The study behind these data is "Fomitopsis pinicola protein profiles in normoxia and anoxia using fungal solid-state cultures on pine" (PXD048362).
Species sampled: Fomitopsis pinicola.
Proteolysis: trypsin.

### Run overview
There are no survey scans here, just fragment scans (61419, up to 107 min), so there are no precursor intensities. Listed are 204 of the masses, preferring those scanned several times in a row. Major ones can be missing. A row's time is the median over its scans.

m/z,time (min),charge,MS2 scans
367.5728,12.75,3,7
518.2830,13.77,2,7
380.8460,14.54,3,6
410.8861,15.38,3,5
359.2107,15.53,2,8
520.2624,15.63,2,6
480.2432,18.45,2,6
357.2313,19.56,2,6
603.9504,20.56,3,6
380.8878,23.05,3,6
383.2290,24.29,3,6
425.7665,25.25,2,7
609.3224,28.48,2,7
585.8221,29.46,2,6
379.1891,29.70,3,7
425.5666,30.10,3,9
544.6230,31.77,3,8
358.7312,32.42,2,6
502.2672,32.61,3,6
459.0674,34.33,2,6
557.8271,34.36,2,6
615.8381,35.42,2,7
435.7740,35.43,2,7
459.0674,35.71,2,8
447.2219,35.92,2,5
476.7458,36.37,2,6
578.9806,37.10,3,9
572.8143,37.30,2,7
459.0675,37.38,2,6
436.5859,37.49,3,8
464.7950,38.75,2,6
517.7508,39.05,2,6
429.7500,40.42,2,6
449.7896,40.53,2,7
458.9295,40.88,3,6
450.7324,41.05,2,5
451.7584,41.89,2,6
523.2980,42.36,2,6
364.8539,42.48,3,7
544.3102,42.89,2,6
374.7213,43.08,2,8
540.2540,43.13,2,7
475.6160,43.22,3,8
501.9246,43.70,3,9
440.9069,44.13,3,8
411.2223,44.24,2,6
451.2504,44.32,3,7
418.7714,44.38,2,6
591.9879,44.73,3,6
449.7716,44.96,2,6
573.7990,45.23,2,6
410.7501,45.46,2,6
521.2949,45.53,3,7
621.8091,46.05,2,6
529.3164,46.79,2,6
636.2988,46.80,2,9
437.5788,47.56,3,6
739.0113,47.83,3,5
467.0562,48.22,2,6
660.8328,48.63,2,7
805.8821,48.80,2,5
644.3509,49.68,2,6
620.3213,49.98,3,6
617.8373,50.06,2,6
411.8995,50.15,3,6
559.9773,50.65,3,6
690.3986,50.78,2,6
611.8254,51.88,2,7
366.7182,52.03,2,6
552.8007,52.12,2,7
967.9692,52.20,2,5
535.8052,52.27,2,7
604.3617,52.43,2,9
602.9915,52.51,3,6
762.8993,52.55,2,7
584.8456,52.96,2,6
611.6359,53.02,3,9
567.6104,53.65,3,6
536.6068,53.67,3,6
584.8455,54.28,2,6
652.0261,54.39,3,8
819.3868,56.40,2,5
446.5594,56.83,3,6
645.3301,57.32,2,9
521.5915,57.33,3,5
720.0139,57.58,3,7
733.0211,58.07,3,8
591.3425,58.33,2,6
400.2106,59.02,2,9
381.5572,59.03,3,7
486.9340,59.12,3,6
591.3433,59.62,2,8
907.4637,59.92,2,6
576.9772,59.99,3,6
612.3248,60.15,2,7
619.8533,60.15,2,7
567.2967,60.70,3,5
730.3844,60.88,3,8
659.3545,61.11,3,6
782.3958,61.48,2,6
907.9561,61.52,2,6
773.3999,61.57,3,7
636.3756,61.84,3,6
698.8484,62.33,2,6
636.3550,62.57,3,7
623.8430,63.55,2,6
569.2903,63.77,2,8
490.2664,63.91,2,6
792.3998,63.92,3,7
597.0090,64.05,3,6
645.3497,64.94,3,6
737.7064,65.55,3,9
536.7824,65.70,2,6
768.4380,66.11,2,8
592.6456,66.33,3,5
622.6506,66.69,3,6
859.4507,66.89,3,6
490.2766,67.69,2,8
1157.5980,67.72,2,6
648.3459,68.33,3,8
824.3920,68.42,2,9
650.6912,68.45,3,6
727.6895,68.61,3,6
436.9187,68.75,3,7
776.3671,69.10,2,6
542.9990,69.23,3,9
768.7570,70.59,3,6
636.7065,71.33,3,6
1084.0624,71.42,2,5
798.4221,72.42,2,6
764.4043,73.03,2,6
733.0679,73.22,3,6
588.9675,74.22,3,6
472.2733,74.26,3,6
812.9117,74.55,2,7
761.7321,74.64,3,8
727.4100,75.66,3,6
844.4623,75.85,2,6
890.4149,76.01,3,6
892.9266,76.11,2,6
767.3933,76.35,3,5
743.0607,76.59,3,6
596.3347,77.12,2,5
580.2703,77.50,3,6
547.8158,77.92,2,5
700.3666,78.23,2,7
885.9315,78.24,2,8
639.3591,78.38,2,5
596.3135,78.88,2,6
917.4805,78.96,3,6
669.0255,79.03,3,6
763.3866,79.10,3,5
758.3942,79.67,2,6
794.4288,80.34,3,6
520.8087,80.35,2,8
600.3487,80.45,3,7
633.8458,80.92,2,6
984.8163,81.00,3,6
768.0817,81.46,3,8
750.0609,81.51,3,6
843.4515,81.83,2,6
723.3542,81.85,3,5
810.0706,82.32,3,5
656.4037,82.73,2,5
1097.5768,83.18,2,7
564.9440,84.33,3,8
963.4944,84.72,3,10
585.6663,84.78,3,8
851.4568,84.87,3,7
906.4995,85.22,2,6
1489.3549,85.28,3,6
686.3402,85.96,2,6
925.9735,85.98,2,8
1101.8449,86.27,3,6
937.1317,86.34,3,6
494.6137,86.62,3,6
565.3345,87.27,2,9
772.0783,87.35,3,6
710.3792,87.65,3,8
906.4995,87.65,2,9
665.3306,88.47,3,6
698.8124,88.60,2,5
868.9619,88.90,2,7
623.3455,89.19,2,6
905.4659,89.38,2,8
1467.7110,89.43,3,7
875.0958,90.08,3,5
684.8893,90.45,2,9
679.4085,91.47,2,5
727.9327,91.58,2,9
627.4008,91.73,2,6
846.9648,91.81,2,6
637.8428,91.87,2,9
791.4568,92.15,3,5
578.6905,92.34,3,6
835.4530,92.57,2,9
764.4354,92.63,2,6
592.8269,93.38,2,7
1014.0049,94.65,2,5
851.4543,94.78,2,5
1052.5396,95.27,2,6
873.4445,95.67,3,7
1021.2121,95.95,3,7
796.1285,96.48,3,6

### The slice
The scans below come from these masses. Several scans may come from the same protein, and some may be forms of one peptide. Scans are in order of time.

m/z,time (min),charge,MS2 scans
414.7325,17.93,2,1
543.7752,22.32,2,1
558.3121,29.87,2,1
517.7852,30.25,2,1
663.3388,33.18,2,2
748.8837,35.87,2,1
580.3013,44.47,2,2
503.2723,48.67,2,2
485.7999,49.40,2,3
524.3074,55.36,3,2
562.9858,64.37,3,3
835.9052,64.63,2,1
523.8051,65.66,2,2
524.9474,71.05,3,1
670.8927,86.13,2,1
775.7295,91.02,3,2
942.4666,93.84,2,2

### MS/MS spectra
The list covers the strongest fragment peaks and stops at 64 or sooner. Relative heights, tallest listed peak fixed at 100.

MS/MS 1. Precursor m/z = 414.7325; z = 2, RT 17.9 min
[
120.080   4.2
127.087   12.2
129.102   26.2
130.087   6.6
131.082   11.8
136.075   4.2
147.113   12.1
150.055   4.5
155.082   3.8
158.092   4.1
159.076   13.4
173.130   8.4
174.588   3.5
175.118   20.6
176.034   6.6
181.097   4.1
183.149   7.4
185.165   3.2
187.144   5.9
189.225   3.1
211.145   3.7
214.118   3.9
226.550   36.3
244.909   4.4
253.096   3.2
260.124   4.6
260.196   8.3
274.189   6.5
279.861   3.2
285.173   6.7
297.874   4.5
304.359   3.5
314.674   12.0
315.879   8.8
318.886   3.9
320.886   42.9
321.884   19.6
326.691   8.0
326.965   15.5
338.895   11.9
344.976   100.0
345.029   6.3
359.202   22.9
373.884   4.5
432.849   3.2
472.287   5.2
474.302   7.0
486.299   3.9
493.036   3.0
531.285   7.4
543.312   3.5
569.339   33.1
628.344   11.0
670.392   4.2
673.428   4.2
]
Fragment ions:
m/z 175.118: y1 +R
m/z 359.202: y3 +PS
m/z 472.287: y4 +I
m/z 569.339: y5 +P
m/z 285.173: y5++
m/z 670.392: y6 +T
m/z 159.076: b2 +SA
m/z 260.124: b3 +T
m/z 158.092: y1-NH3
m/z 326.691: y6-H2O++
m/z 131.082: a2
Match: SATPIPSR 70%
From: non-specific serine/threonine protein kinase (FOMPIDRAFT_1021646, S8FUH0, Fomitopsis schrenkii), if the peptide is right

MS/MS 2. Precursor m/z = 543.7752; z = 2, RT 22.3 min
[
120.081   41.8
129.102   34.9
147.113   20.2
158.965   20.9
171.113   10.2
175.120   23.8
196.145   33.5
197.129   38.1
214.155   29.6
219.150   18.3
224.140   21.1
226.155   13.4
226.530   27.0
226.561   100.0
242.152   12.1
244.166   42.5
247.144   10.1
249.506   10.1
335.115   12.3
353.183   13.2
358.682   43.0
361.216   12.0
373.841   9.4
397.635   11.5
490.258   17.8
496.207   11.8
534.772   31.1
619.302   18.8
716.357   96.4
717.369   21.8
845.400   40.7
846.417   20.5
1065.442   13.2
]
Fragment ions:
m/z 175.120: y1 +R
m/z 361.216: y3 +SV
m/z 490.258: y4 +E
m/z 619.302: y5 +E
m/z 716.357: y6 +P
m/z 358.682: y6++
m/z 845.400: y7 +E
m/z 242.152: b2 +QL
m/z 224.140: b2-H2O
m/z 353.183: b3-H2O
m/z 214.155: a2
m/z 534.772: parent-H2O++
Match: QLEPEESVR 99%
From: NAD-binding protein (FOMPIDRAFT_161484, S8EE36, Fomitopsis schrenkii)

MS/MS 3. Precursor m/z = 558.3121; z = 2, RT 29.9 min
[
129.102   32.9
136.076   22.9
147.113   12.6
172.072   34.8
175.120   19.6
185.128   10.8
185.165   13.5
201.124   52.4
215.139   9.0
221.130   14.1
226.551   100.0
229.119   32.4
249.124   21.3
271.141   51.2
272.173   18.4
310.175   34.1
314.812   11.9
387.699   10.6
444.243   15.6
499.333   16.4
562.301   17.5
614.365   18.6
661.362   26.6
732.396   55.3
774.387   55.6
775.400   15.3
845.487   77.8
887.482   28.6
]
Fragment ions:
m/z 175.120: y1 +R
m/z 562.301: y5
m/z 661.362: y6 +V
m/z 732.396: y7 +A
m/z 845.487: y8 +L
m/z 172.072: b2 +NG
m/z 271.141: b3 +V
Match: NGVLAVANTTR 99%
From: Association with the SNF1 complex (ASC) domain-containing protein (FOMPIDRAFT_1111732, S8G492, Fomitopsis schrenkii)

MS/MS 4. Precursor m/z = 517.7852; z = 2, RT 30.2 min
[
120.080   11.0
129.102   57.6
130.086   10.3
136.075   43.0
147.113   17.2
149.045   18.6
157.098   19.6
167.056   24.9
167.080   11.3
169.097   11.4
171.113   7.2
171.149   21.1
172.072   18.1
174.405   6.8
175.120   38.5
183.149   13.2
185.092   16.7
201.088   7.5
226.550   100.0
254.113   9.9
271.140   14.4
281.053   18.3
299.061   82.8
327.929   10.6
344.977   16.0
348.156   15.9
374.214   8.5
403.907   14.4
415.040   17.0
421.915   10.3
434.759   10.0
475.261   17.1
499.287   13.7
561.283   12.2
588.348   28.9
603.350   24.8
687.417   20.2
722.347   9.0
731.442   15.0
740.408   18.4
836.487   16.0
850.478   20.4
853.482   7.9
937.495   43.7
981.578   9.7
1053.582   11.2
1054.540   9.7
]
Fragment ions:
m/z 175.120: y1 +R
m/z 374.214: y4 +GAA
m/z 475.261: y5 +T
m/z 588.348: y6 +I
m/z 687.417: y7 +V
m/z 850.478: y8 +Y
m/z 185.092: b2 +PS
m/z 348.156: b3 +Y
m/z 167.080: b2-H2O
m/z 157.098: a2
m/z 136.075: Y immonium
Match: PSYVITGAAR 99%
From: NAD-binding protein (FOMPIDRAFT_161484, S8EE36, Fomitopsis schrenkii)

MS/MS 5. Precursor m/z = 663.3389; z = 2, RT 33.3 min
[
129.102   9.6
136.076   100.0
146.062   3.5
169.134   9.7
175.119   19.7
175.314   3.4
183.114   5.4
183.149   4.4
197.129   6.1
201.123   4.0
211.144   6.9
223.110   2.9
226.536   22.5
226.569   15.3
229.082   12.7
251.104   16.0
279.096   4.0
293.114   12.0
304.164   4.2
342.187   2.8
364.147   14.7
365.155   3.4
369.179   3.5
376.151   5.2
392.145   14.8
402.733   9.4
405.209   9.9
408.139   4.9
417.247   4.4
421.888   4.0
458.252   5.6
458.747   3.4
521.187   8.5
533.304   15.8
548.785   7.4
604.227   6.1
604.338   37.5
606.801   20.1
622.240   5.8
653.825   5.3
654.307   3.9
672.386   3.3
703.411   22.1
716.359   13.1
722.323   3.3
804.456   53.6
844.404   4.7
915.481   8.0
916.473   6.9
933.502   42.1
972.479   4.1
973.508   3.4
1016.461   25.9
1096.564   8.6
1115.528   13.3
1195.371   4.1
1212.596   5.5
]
Fragment ions:
m/z 175.119: y1 +R
m/z 304.164: y2 +E
m/z 417.247: y3 +I
m/z 716.359: y6 +PSD
m/z 844.404: y7 +Q
m/z 1016.461: y9 +GD
m/z 1115.528: y10 +V
m/z 1212.596: y11 +P
m/z 606.801: y11++
m/z 211.144: b2 +IP
m/z 183.149: a2
Match: IPVGDQPSDIER 99%
From: Dynamin protein dnm1 (DAEQUDRAFT_670973, A0A165PVC1, Daedalea quercina)

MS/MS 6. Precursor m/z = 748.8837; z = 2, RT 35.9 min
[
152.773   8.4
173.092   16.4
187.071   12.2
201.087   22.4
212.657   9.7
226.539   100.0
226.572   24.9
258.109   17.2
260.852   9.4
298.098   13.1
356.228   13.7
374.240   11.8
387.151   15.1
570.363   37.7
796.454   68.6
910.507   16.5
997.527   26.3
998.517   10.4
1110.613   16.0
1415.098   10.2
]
Fragment ions:
m/z 374.240: y3 +QVK
m/z 570.363: y5 +PV
m/z 796.454: y7 +PE
m/z 910.507: y8 +N
m/z 997.527: y9 +S
m/z 1110.613: y10 +L
m/z 201.087: b2 +AE
m/z 258.109: b3 +G
m/z 387.151: b4 +E
m/z 356.228: y3-H2O
m/z 173.092: a2
m/z 187.071: int EG
Match: AEGELSNPEPVQVK 99%
From: Association with the SNF1 complex (ASC) domain-containing protein (FOMPIDRAFT_1111732, S8G492, Fomitopsis schrenkii)

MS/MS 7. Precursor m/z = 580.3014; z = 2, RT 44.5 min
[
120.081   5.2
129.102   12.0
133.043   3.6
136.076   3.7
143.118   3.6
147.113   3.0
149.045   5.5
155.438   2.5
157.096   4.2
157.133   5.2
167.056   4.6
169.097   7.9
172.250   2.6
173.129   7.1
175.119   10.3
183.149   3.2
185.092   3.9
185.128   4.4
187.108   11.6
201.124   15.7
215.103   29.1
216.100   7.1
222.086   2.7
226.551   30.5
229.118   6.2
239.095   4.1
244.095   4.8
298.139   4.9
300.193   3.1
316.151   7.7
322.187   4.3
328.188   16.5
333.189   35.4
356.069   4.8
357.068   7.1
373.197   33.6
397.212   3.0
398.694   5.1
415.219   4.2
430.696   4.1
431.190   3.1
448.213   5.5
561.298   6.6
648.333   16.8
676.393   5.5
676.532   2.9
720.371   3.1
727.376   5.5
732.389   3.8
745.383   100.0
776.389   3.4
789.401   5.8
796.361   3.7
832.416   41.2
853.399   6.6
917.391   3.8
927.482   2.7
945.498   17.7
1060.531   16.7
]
Fragment ions:
m/z 175.119: y1 +R
m/z 333.189: y3 +GT
m/z 448.213: y4 +D
m/z 561.298: y5 +L
m/z 648.333: y6 +S
m/z 745.383: y7 +P
m/z 373.197: y7++
m/z 832.416: y8 +S
m/z 945.498: y9 +L
m/z 1060.531: y10 +D
m/z 215.103: b2 +VD
m/z 328.188: b3 +L
m/z 415.219: b4 +S
m/z 431.190: y4-NH3
m/z 316.151: y6-NH3++
m/z 727.376: y7-H2O
m/z 927.482: y9-H2O
m/z 397.212: b4-H2O
m/z 187.108: a2
m/z 300.193: a3
m/z 157.096: int SP-CO
m/z 173.129: int LS-CO
m/z 185.092: int SP
m/z 201.124: int LS
m/z 229.118: int DL
Match: VDLSPSLDGTR 99%
From: non-specific serine/threonine protein kinase (FOMPIDRAFT_1021646, S8FUH0, Fomitopsis schrenkii)

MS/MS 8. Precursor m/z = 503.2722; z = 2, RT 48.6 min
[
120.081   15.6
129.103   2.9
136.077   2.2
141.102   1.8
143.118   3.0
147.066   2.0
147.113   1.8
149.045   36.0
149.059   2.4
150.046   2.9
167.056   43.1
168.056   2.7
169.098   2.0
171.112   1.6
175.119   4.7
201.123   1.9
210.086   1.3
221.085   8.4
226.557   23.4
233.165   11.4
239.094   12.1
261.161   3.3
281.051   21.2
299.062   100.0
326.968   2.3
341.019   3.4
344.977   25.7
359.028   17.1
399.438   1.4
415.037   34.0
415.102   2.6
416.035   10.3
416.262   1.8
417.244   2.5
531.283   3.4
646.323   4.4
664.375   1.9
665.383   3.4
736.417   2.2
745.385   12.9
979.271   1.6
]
Fragment ions:
m/z 175.119: y1 +R
m/z 416.262: y3 +QI
m/z 531.283: y4 +D
m/z 646.323: y5 +D
m/z 745.385: y6 +V
m/z 261.161: b2 +FI
m/z 233.165: a2
m/z 120.081: F immonium
Match: FIVDDQIR 90%
From: Association with the SNF1 complex (ASC) domain-containing protein (FOMPIDRAFT_1111732, S8G492, Fomitopsis schrenkii)

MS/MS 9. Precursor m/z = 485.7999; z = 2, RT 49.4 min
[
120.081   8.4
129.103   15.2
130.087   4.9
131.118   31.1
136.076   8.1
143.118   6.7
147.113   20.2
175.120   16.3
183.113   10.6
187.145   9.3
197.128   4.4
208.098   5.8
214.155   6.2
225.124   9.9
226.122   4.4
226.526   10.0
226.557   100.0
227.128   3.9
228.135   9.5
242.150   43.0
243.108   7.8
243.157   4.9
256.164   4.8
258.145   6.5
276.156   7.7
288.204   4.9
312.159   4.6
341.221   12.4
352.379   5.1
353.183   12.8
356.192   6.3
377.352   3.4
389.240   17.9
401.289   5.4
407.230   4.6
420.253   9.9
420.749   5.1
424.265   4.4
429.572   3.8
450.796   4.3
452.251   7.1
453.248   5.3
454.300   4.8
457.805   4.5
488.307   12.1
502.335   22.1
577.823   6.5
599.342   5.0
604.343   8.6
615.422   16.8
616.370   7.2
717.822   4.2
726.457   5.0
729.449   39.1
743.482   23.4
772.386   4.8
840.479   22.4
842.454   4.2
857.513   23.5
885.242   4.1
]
Fragment ions:
m/z 147.113: y1 +K
m/z 276.156: y2 +E
m/z 389.240: y3 +L
m/z 488.307: y4 +V
m/z 616.370: y5 +Q
m/z 729.449: y6 +L
m/z 857.513: y7 +Q
m/z 242.150: b2 +LQ
m/z 129.103: y1-H2O
m/z 130.087: y1-NH3
m/z 258.145: y2-H2O
m/z 599.342: y5-NH3
m/z 840.479: y7-NH3
m/z 420.253: y7-H2O++
m/z 420.749: y7-NH3++
m/z 225.124: b2-NH3
m/z 214.155: a2
m/z 341.221: int LQV
m/z 454.300: int LQVL
Match: LQLQVLEK 99%
From: NAD-binding protein (FOMPIDRAFT_161484, S8EE36, Fomitopsis schrenkii)

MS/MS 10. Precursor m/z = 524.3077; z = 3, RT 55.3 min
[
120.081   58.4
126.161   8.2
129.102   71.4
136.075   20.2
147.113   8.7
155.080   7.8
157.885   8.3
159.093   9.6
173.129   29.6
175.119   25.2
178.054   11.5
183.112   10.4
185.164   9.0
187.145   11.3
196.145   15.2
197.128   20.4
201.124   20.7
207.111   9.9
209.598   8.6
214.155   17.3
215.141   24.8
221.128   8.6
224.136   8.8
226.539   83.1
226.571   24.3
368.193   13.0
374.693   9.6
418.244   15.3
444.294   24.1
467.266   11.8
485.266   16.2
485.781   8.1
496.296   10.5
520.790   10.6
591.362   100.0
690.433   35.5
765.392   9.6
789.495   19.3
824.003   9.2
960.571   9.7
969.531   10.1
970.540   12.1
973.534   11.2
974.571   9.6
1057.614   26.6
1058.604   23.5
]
Fragment ions:
m/z 175.119: y1 +R
m/z 444.294: y4 +GLV
m/z 591.362: y5 +F
m/z 690.433: y6 +V
m/z 789.495: y7 +V
m/z 960.571: y9 +GN
m/z 1057.614: y10 +P
m/z 520.790: y10-NH3++
m/z 224.136: b2-H2O
m/z 368.193: b4-H2O
m/z 496.296: b5-H2O
m/z 765.392: b8-NH3
m/z 214.155: a2
m/z 120.081: F immonium
Match: QLGSKPGNVVFGLVR 99%
From: NAD-binding protein (FOMPIDRAFT_161484, S8EE36, Fomitopsis schrenkii)

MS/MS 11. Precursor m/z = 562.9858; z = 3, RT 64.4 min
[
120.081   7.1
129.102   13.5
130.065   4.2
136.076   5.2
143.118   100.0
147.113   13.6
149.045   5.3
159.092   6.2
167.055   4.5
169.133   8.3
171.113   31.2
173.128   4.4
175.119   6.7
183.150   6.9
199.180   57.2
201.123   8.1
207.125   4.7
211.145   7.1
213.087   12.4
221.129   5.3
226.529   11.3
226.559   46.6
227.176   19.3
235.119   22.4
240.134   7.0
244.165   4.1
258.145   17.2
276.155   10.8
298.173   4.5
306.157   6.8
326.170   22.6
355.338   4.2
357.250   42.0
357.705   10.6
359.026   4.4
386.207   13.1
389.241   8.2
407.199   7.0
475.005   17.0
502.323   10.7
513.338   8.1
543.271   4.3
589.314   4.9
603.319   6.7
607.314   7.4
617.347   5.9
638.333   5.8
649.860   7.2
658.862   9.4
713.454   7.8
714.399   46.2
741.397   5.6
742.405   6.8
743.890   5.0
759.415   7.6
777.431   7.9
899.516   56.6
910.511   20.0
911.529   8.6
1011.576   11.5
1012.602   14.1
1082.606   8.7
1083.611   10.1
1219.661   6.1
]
Fragment ions:
m/z 147.113: y1 +K
m/z 276.155: y2 +E
m/z 389.241: y3 +I
m/z 502.323: y4 +I
m/z 617.347: y5 +D
m/z 714.399: y6 +P
m/z 357.705: y6++
m/z 910.511: y8 +PV
m/z 1011.576: y9 +T
m/z 1082.606: y10 +A
m/z 1219.661: y11 +H
m/z 658.862: y12++ +P
m/z 171.113: b2 +GL
m/z 258.145: b3 +S
m/z 777.431: b8
m/z 649.860: b13++
m/z 129.102: y1-H2O
m/z 240.134: b3-H2O
m/z 759.415: b8-H2O
m/z 143.118: a2
m/z 298.173: int SLP
m/z 306.157: int PHA
m/z 326.170: int PDI
m/z 1083.611: y10 M+1
Match: GLSLPHATPVPDIIEK 99%
From: non-specific serine/threonine protein kinase (FOMPIDRAFT_1021646, S8FUH0, Fomitopsis schrenkii)
Probably mixed in: LLGESLGVPIK/2 at m/z 563.35, with b2 227.176, y3 357.250, y5 513.338, y7 713.454, y9 899.516, y10 1012.602

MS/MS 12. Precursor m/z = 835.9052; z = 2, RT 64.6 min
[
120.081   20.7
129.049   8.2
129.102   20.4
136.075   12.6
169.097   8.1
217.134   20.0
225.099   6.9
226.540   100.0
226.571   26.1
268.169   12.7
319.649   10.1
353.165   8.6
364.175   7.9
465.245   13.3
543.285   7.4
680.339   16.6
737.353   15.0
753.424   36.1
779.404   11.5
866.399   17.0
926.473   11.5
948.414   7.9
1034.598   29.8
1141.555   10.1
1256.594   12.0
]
Fragment ions:
m/z 465.245: y4
m/z 680.339: y6 +SQ
m/z 779.404: y7 +V
m/z 926.473: y8 +F
m/z 1141.555: y11 +SGA
m/z 1256.594: y12 +D
m/z 129.102: y1-H2O
m/z 268.169: b3-H2O
m/z 120.081: F immonium
Match: ATLEDSGAFVSQFGNK 90%
From: NAD-binding protein (FOMPIDRAFT_161484, S8EE36, Fomitopsis schrenkii)

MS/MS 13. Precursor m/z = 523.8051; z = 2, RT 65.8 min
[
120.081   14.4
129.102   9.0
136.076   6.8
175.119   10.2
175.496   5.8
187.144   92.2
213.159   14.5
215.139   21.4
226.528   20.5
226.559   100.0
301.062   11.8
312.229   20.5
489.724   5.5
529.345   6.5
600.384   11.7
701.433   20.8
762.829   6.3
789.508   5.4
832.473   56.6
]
Fragment ions:
m/z 175.119: y1 +R
m/z 529.345: y4 +LLQ
m/z 600.384: y5 +A
m/z 701.433: y6 +T
m/z 832.473: y7 +M
m/z 215.139: b2 +TI
m/z 187.144: a2
Match: TIMTALLQR 99%
From: non-specific serine/threonine protein kinase (FOMPIDRAFT_1021646, S8FUH0, Fomitopsis schrenkii)

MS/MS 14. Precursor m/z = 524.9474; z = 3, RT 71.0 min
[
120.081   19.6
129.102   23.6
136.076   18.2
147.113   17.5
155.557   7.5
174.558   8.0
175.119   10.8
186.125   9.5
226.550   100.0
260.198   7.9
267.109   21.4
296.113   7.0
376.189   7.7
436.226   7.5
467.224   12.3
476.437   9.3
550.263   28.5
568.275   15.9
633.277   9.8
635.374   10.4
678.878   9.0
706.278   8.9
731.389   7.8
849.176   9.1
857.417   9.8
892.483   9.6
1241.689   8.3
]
Fragment ions:
m/z 147.113: y1 +K
m/z 260.198: y2 +L
m/z 635.374: y5 +FDL
m/z 892.483: y7 +EQ
m/z 267.109: b2 +HE
m/z 467.224: b4 +SL
m/z 568.275: b5 +T
m/z 129.102: y1-H2O
m/z 550.263: b5-H2O
m/z 376.189: int FDL
m/z 120.081: F immonium
Match: HESLTIEQFDLLK 99%
From: non-specific serine/threonine protein kinase (FOMPIDRAFT_1021646, S8FUH0, Fomitopsis schrenkii)

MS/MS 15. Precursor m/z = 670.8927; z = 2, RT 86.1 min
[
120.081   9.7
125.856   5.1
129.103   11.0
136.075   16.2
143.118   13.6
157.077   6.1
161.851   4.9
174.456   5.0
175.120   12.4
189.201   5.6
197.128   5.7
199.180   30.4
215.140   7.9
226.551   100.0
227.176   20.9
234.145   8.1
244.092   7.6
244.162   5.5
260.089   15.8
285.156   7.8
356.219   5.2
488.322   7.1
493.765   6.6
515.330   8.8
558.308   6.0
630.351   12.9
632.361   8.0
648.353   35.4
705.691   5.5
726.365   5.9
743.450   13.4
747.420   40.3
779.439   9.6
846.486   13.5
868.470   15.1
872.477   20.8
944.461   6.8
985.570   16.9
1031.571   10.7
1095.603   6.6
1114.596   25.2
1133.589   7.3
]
Fragment ions:
m/z 175.120: y1 +R
m/z 515.330: y5
m/z 743.450: y7 +LD
m/z 872.477: y8 +E
m/z 985.570: y9 +I
m/z 227.176: b2 +LL
m/z 356.219: b3 +E
m/z 199.180: a2
Match: LLEIELDAVGIR 99%
From: Developmentally regulated GTP-binding protein (FOMPIDRAFT_1024324, S8E1M0, Fomitopsis schrenkii)
Probably mixed in: YGLIHNIGIGGAVVC[Carbamidomethyl]SLLR/3 at m/z 671.38, with y4 488.322, y5 648.353, y6 747.420, y7 846.486, b8 868.470, y10 1031.571, b11 1095.603

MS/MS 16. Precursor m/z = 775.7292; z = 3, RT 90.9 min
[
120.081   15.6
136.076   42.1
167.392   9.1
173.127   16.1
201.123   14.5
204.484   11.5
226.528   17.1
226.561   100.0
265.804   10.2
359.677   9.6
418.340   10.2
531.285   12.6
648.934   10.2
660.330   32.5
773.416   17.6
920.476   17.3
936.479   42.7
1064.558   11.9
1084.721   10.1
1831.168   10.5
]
Fragment ions:
m/z 531.285: y4
m/z 660.330: y5 +E
m/z 773.416: y6 +I
m/z 936.479: y7 +Y
m/z 201.123: b2 +VT
m/z 920.476: b9
m/z 173.127: a2
m/z 136.076: Y immonium
Match: VTGGTLDYLINNGAYIELENR 90%
From: NAD-binding protein (FOMPIDRAFT_161484, S8EE36, Fomitopsis schrenkii)

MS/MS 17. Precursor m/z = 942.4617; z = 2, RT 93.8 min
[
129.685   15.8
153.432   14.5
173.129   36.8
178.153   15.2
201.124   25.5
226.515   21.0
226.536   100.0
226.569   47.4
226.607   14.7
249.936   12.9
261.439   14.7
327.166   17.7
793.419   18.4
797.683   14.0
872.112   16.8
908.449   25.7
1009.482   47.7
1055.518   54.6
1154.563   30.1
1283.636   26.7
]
Fragment ions:
m/z 793.419: y7
m/z 908.449: y8 +D
m/z 1055.518: y9 +F
m/z 1154.563: y10 +V
m/z 1283.636: y11 +E
m/z 201.124: b2 +SI
m/z 173.129: a2
Match: SIASNQEVFDFLESAAR 90%
From: Aconitate hydratase, mitochondrial (DAEQUDRAFT_681420, A0A165UEE1, Daedalea quercina)

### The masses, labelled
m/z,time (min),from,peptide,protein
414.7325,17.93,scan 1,SATPIPSR (uncertain),"non-specific serine/threonine protein kinase (S8FUH0), if the peptide is right"
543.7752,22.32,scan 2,QLEPEESVR,NAD-binding protein (S8EE36)
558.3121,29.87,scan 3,NGVLAVANTTR,Association with the SNF1 complex (ASC) domain-containing protein (S8G492)
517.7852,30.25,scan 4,PSYVITGAAR,NAD-binding protein (S8EE36)
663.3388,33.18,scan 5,IPVGDQPSDIER,Dynamin protein dnm1 (A0A165PVC1)
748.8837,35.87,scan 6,AEGELSNPEPVQVK,Association with the SNF1 complex (ASC) domain-containing protein (S8G492)
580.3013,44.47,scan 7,VDLSPSLDGTR,non-specific serine/threonine protein kinase (S8FUH0)
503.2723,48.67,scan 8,FIVDDQIR,Association with the SNF1 complex (ASC) domain-containing protein (S8G492)
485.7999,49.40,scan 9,LQLQVLEK,NAD-binding protein (S8EE36)
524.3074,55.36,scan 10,QLGSKPGNVVFGLVR,NAD-binding protein (S8EE36)
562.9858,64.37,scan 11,GLSLPHATPVPDIIEK,non-specific serine/threonine protein kinase (S8FUH0)
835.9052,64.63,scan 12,ATLEDSGAFVSQFGNK,NAD-binding protein (S8EE36)
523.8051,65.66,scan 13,TIMTALLQR,non-specific serine/threonine protein kinase (S8FUH0)
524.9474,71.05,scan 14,HESLTIEQFDLLK,non-specific serine/threonine protein kinase (S8FUH0)
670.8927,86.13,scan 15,LLEIELDAVGIR,Developmentally regulated GTP-binding protein (S8E1M0)
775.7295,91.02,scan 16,VTGGTLDYLINNGAYIELENR,NAD-binding protein (S8EE36)
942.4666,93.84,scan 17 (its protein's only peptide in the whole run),SIASNQEVFDFLESAAR,"Aconitate hydratase, mitochondrial (A0A165UEE1) (rests on one peptide)"

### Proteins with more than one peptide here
- Scans 2, 4, 9, 10, 12 and 16: 6 peptides of NAD-binding protein (FOMPIDRAFT_161484, S8EE36, Fomitopsis schrenkii). These scans cover residues 2-11, 20-34, 75-95 and 231-263 of its 266 residues.
- Scans 3, 6 and 8: 3 peptides of Association with the SNF1 complex (ASC) domain-containing protein (FOMPIDRAFT_1111732, S8G492, Fomitopsis schrenkii). These scans cover residues 163-176, 226-233 and 505-515 of its 529 residues.
- Scans 7, 11, 13 and 14: 4 peptides of non-specific serine/threonine protein kinase (FOMPIDRAFT_1021646, S8FUH0, Fomitopsis schrenkii). These scans cover residues 58-73, 164-174, 200-212 and 436-444 of its 545 residues. Scan 1 may belong here too.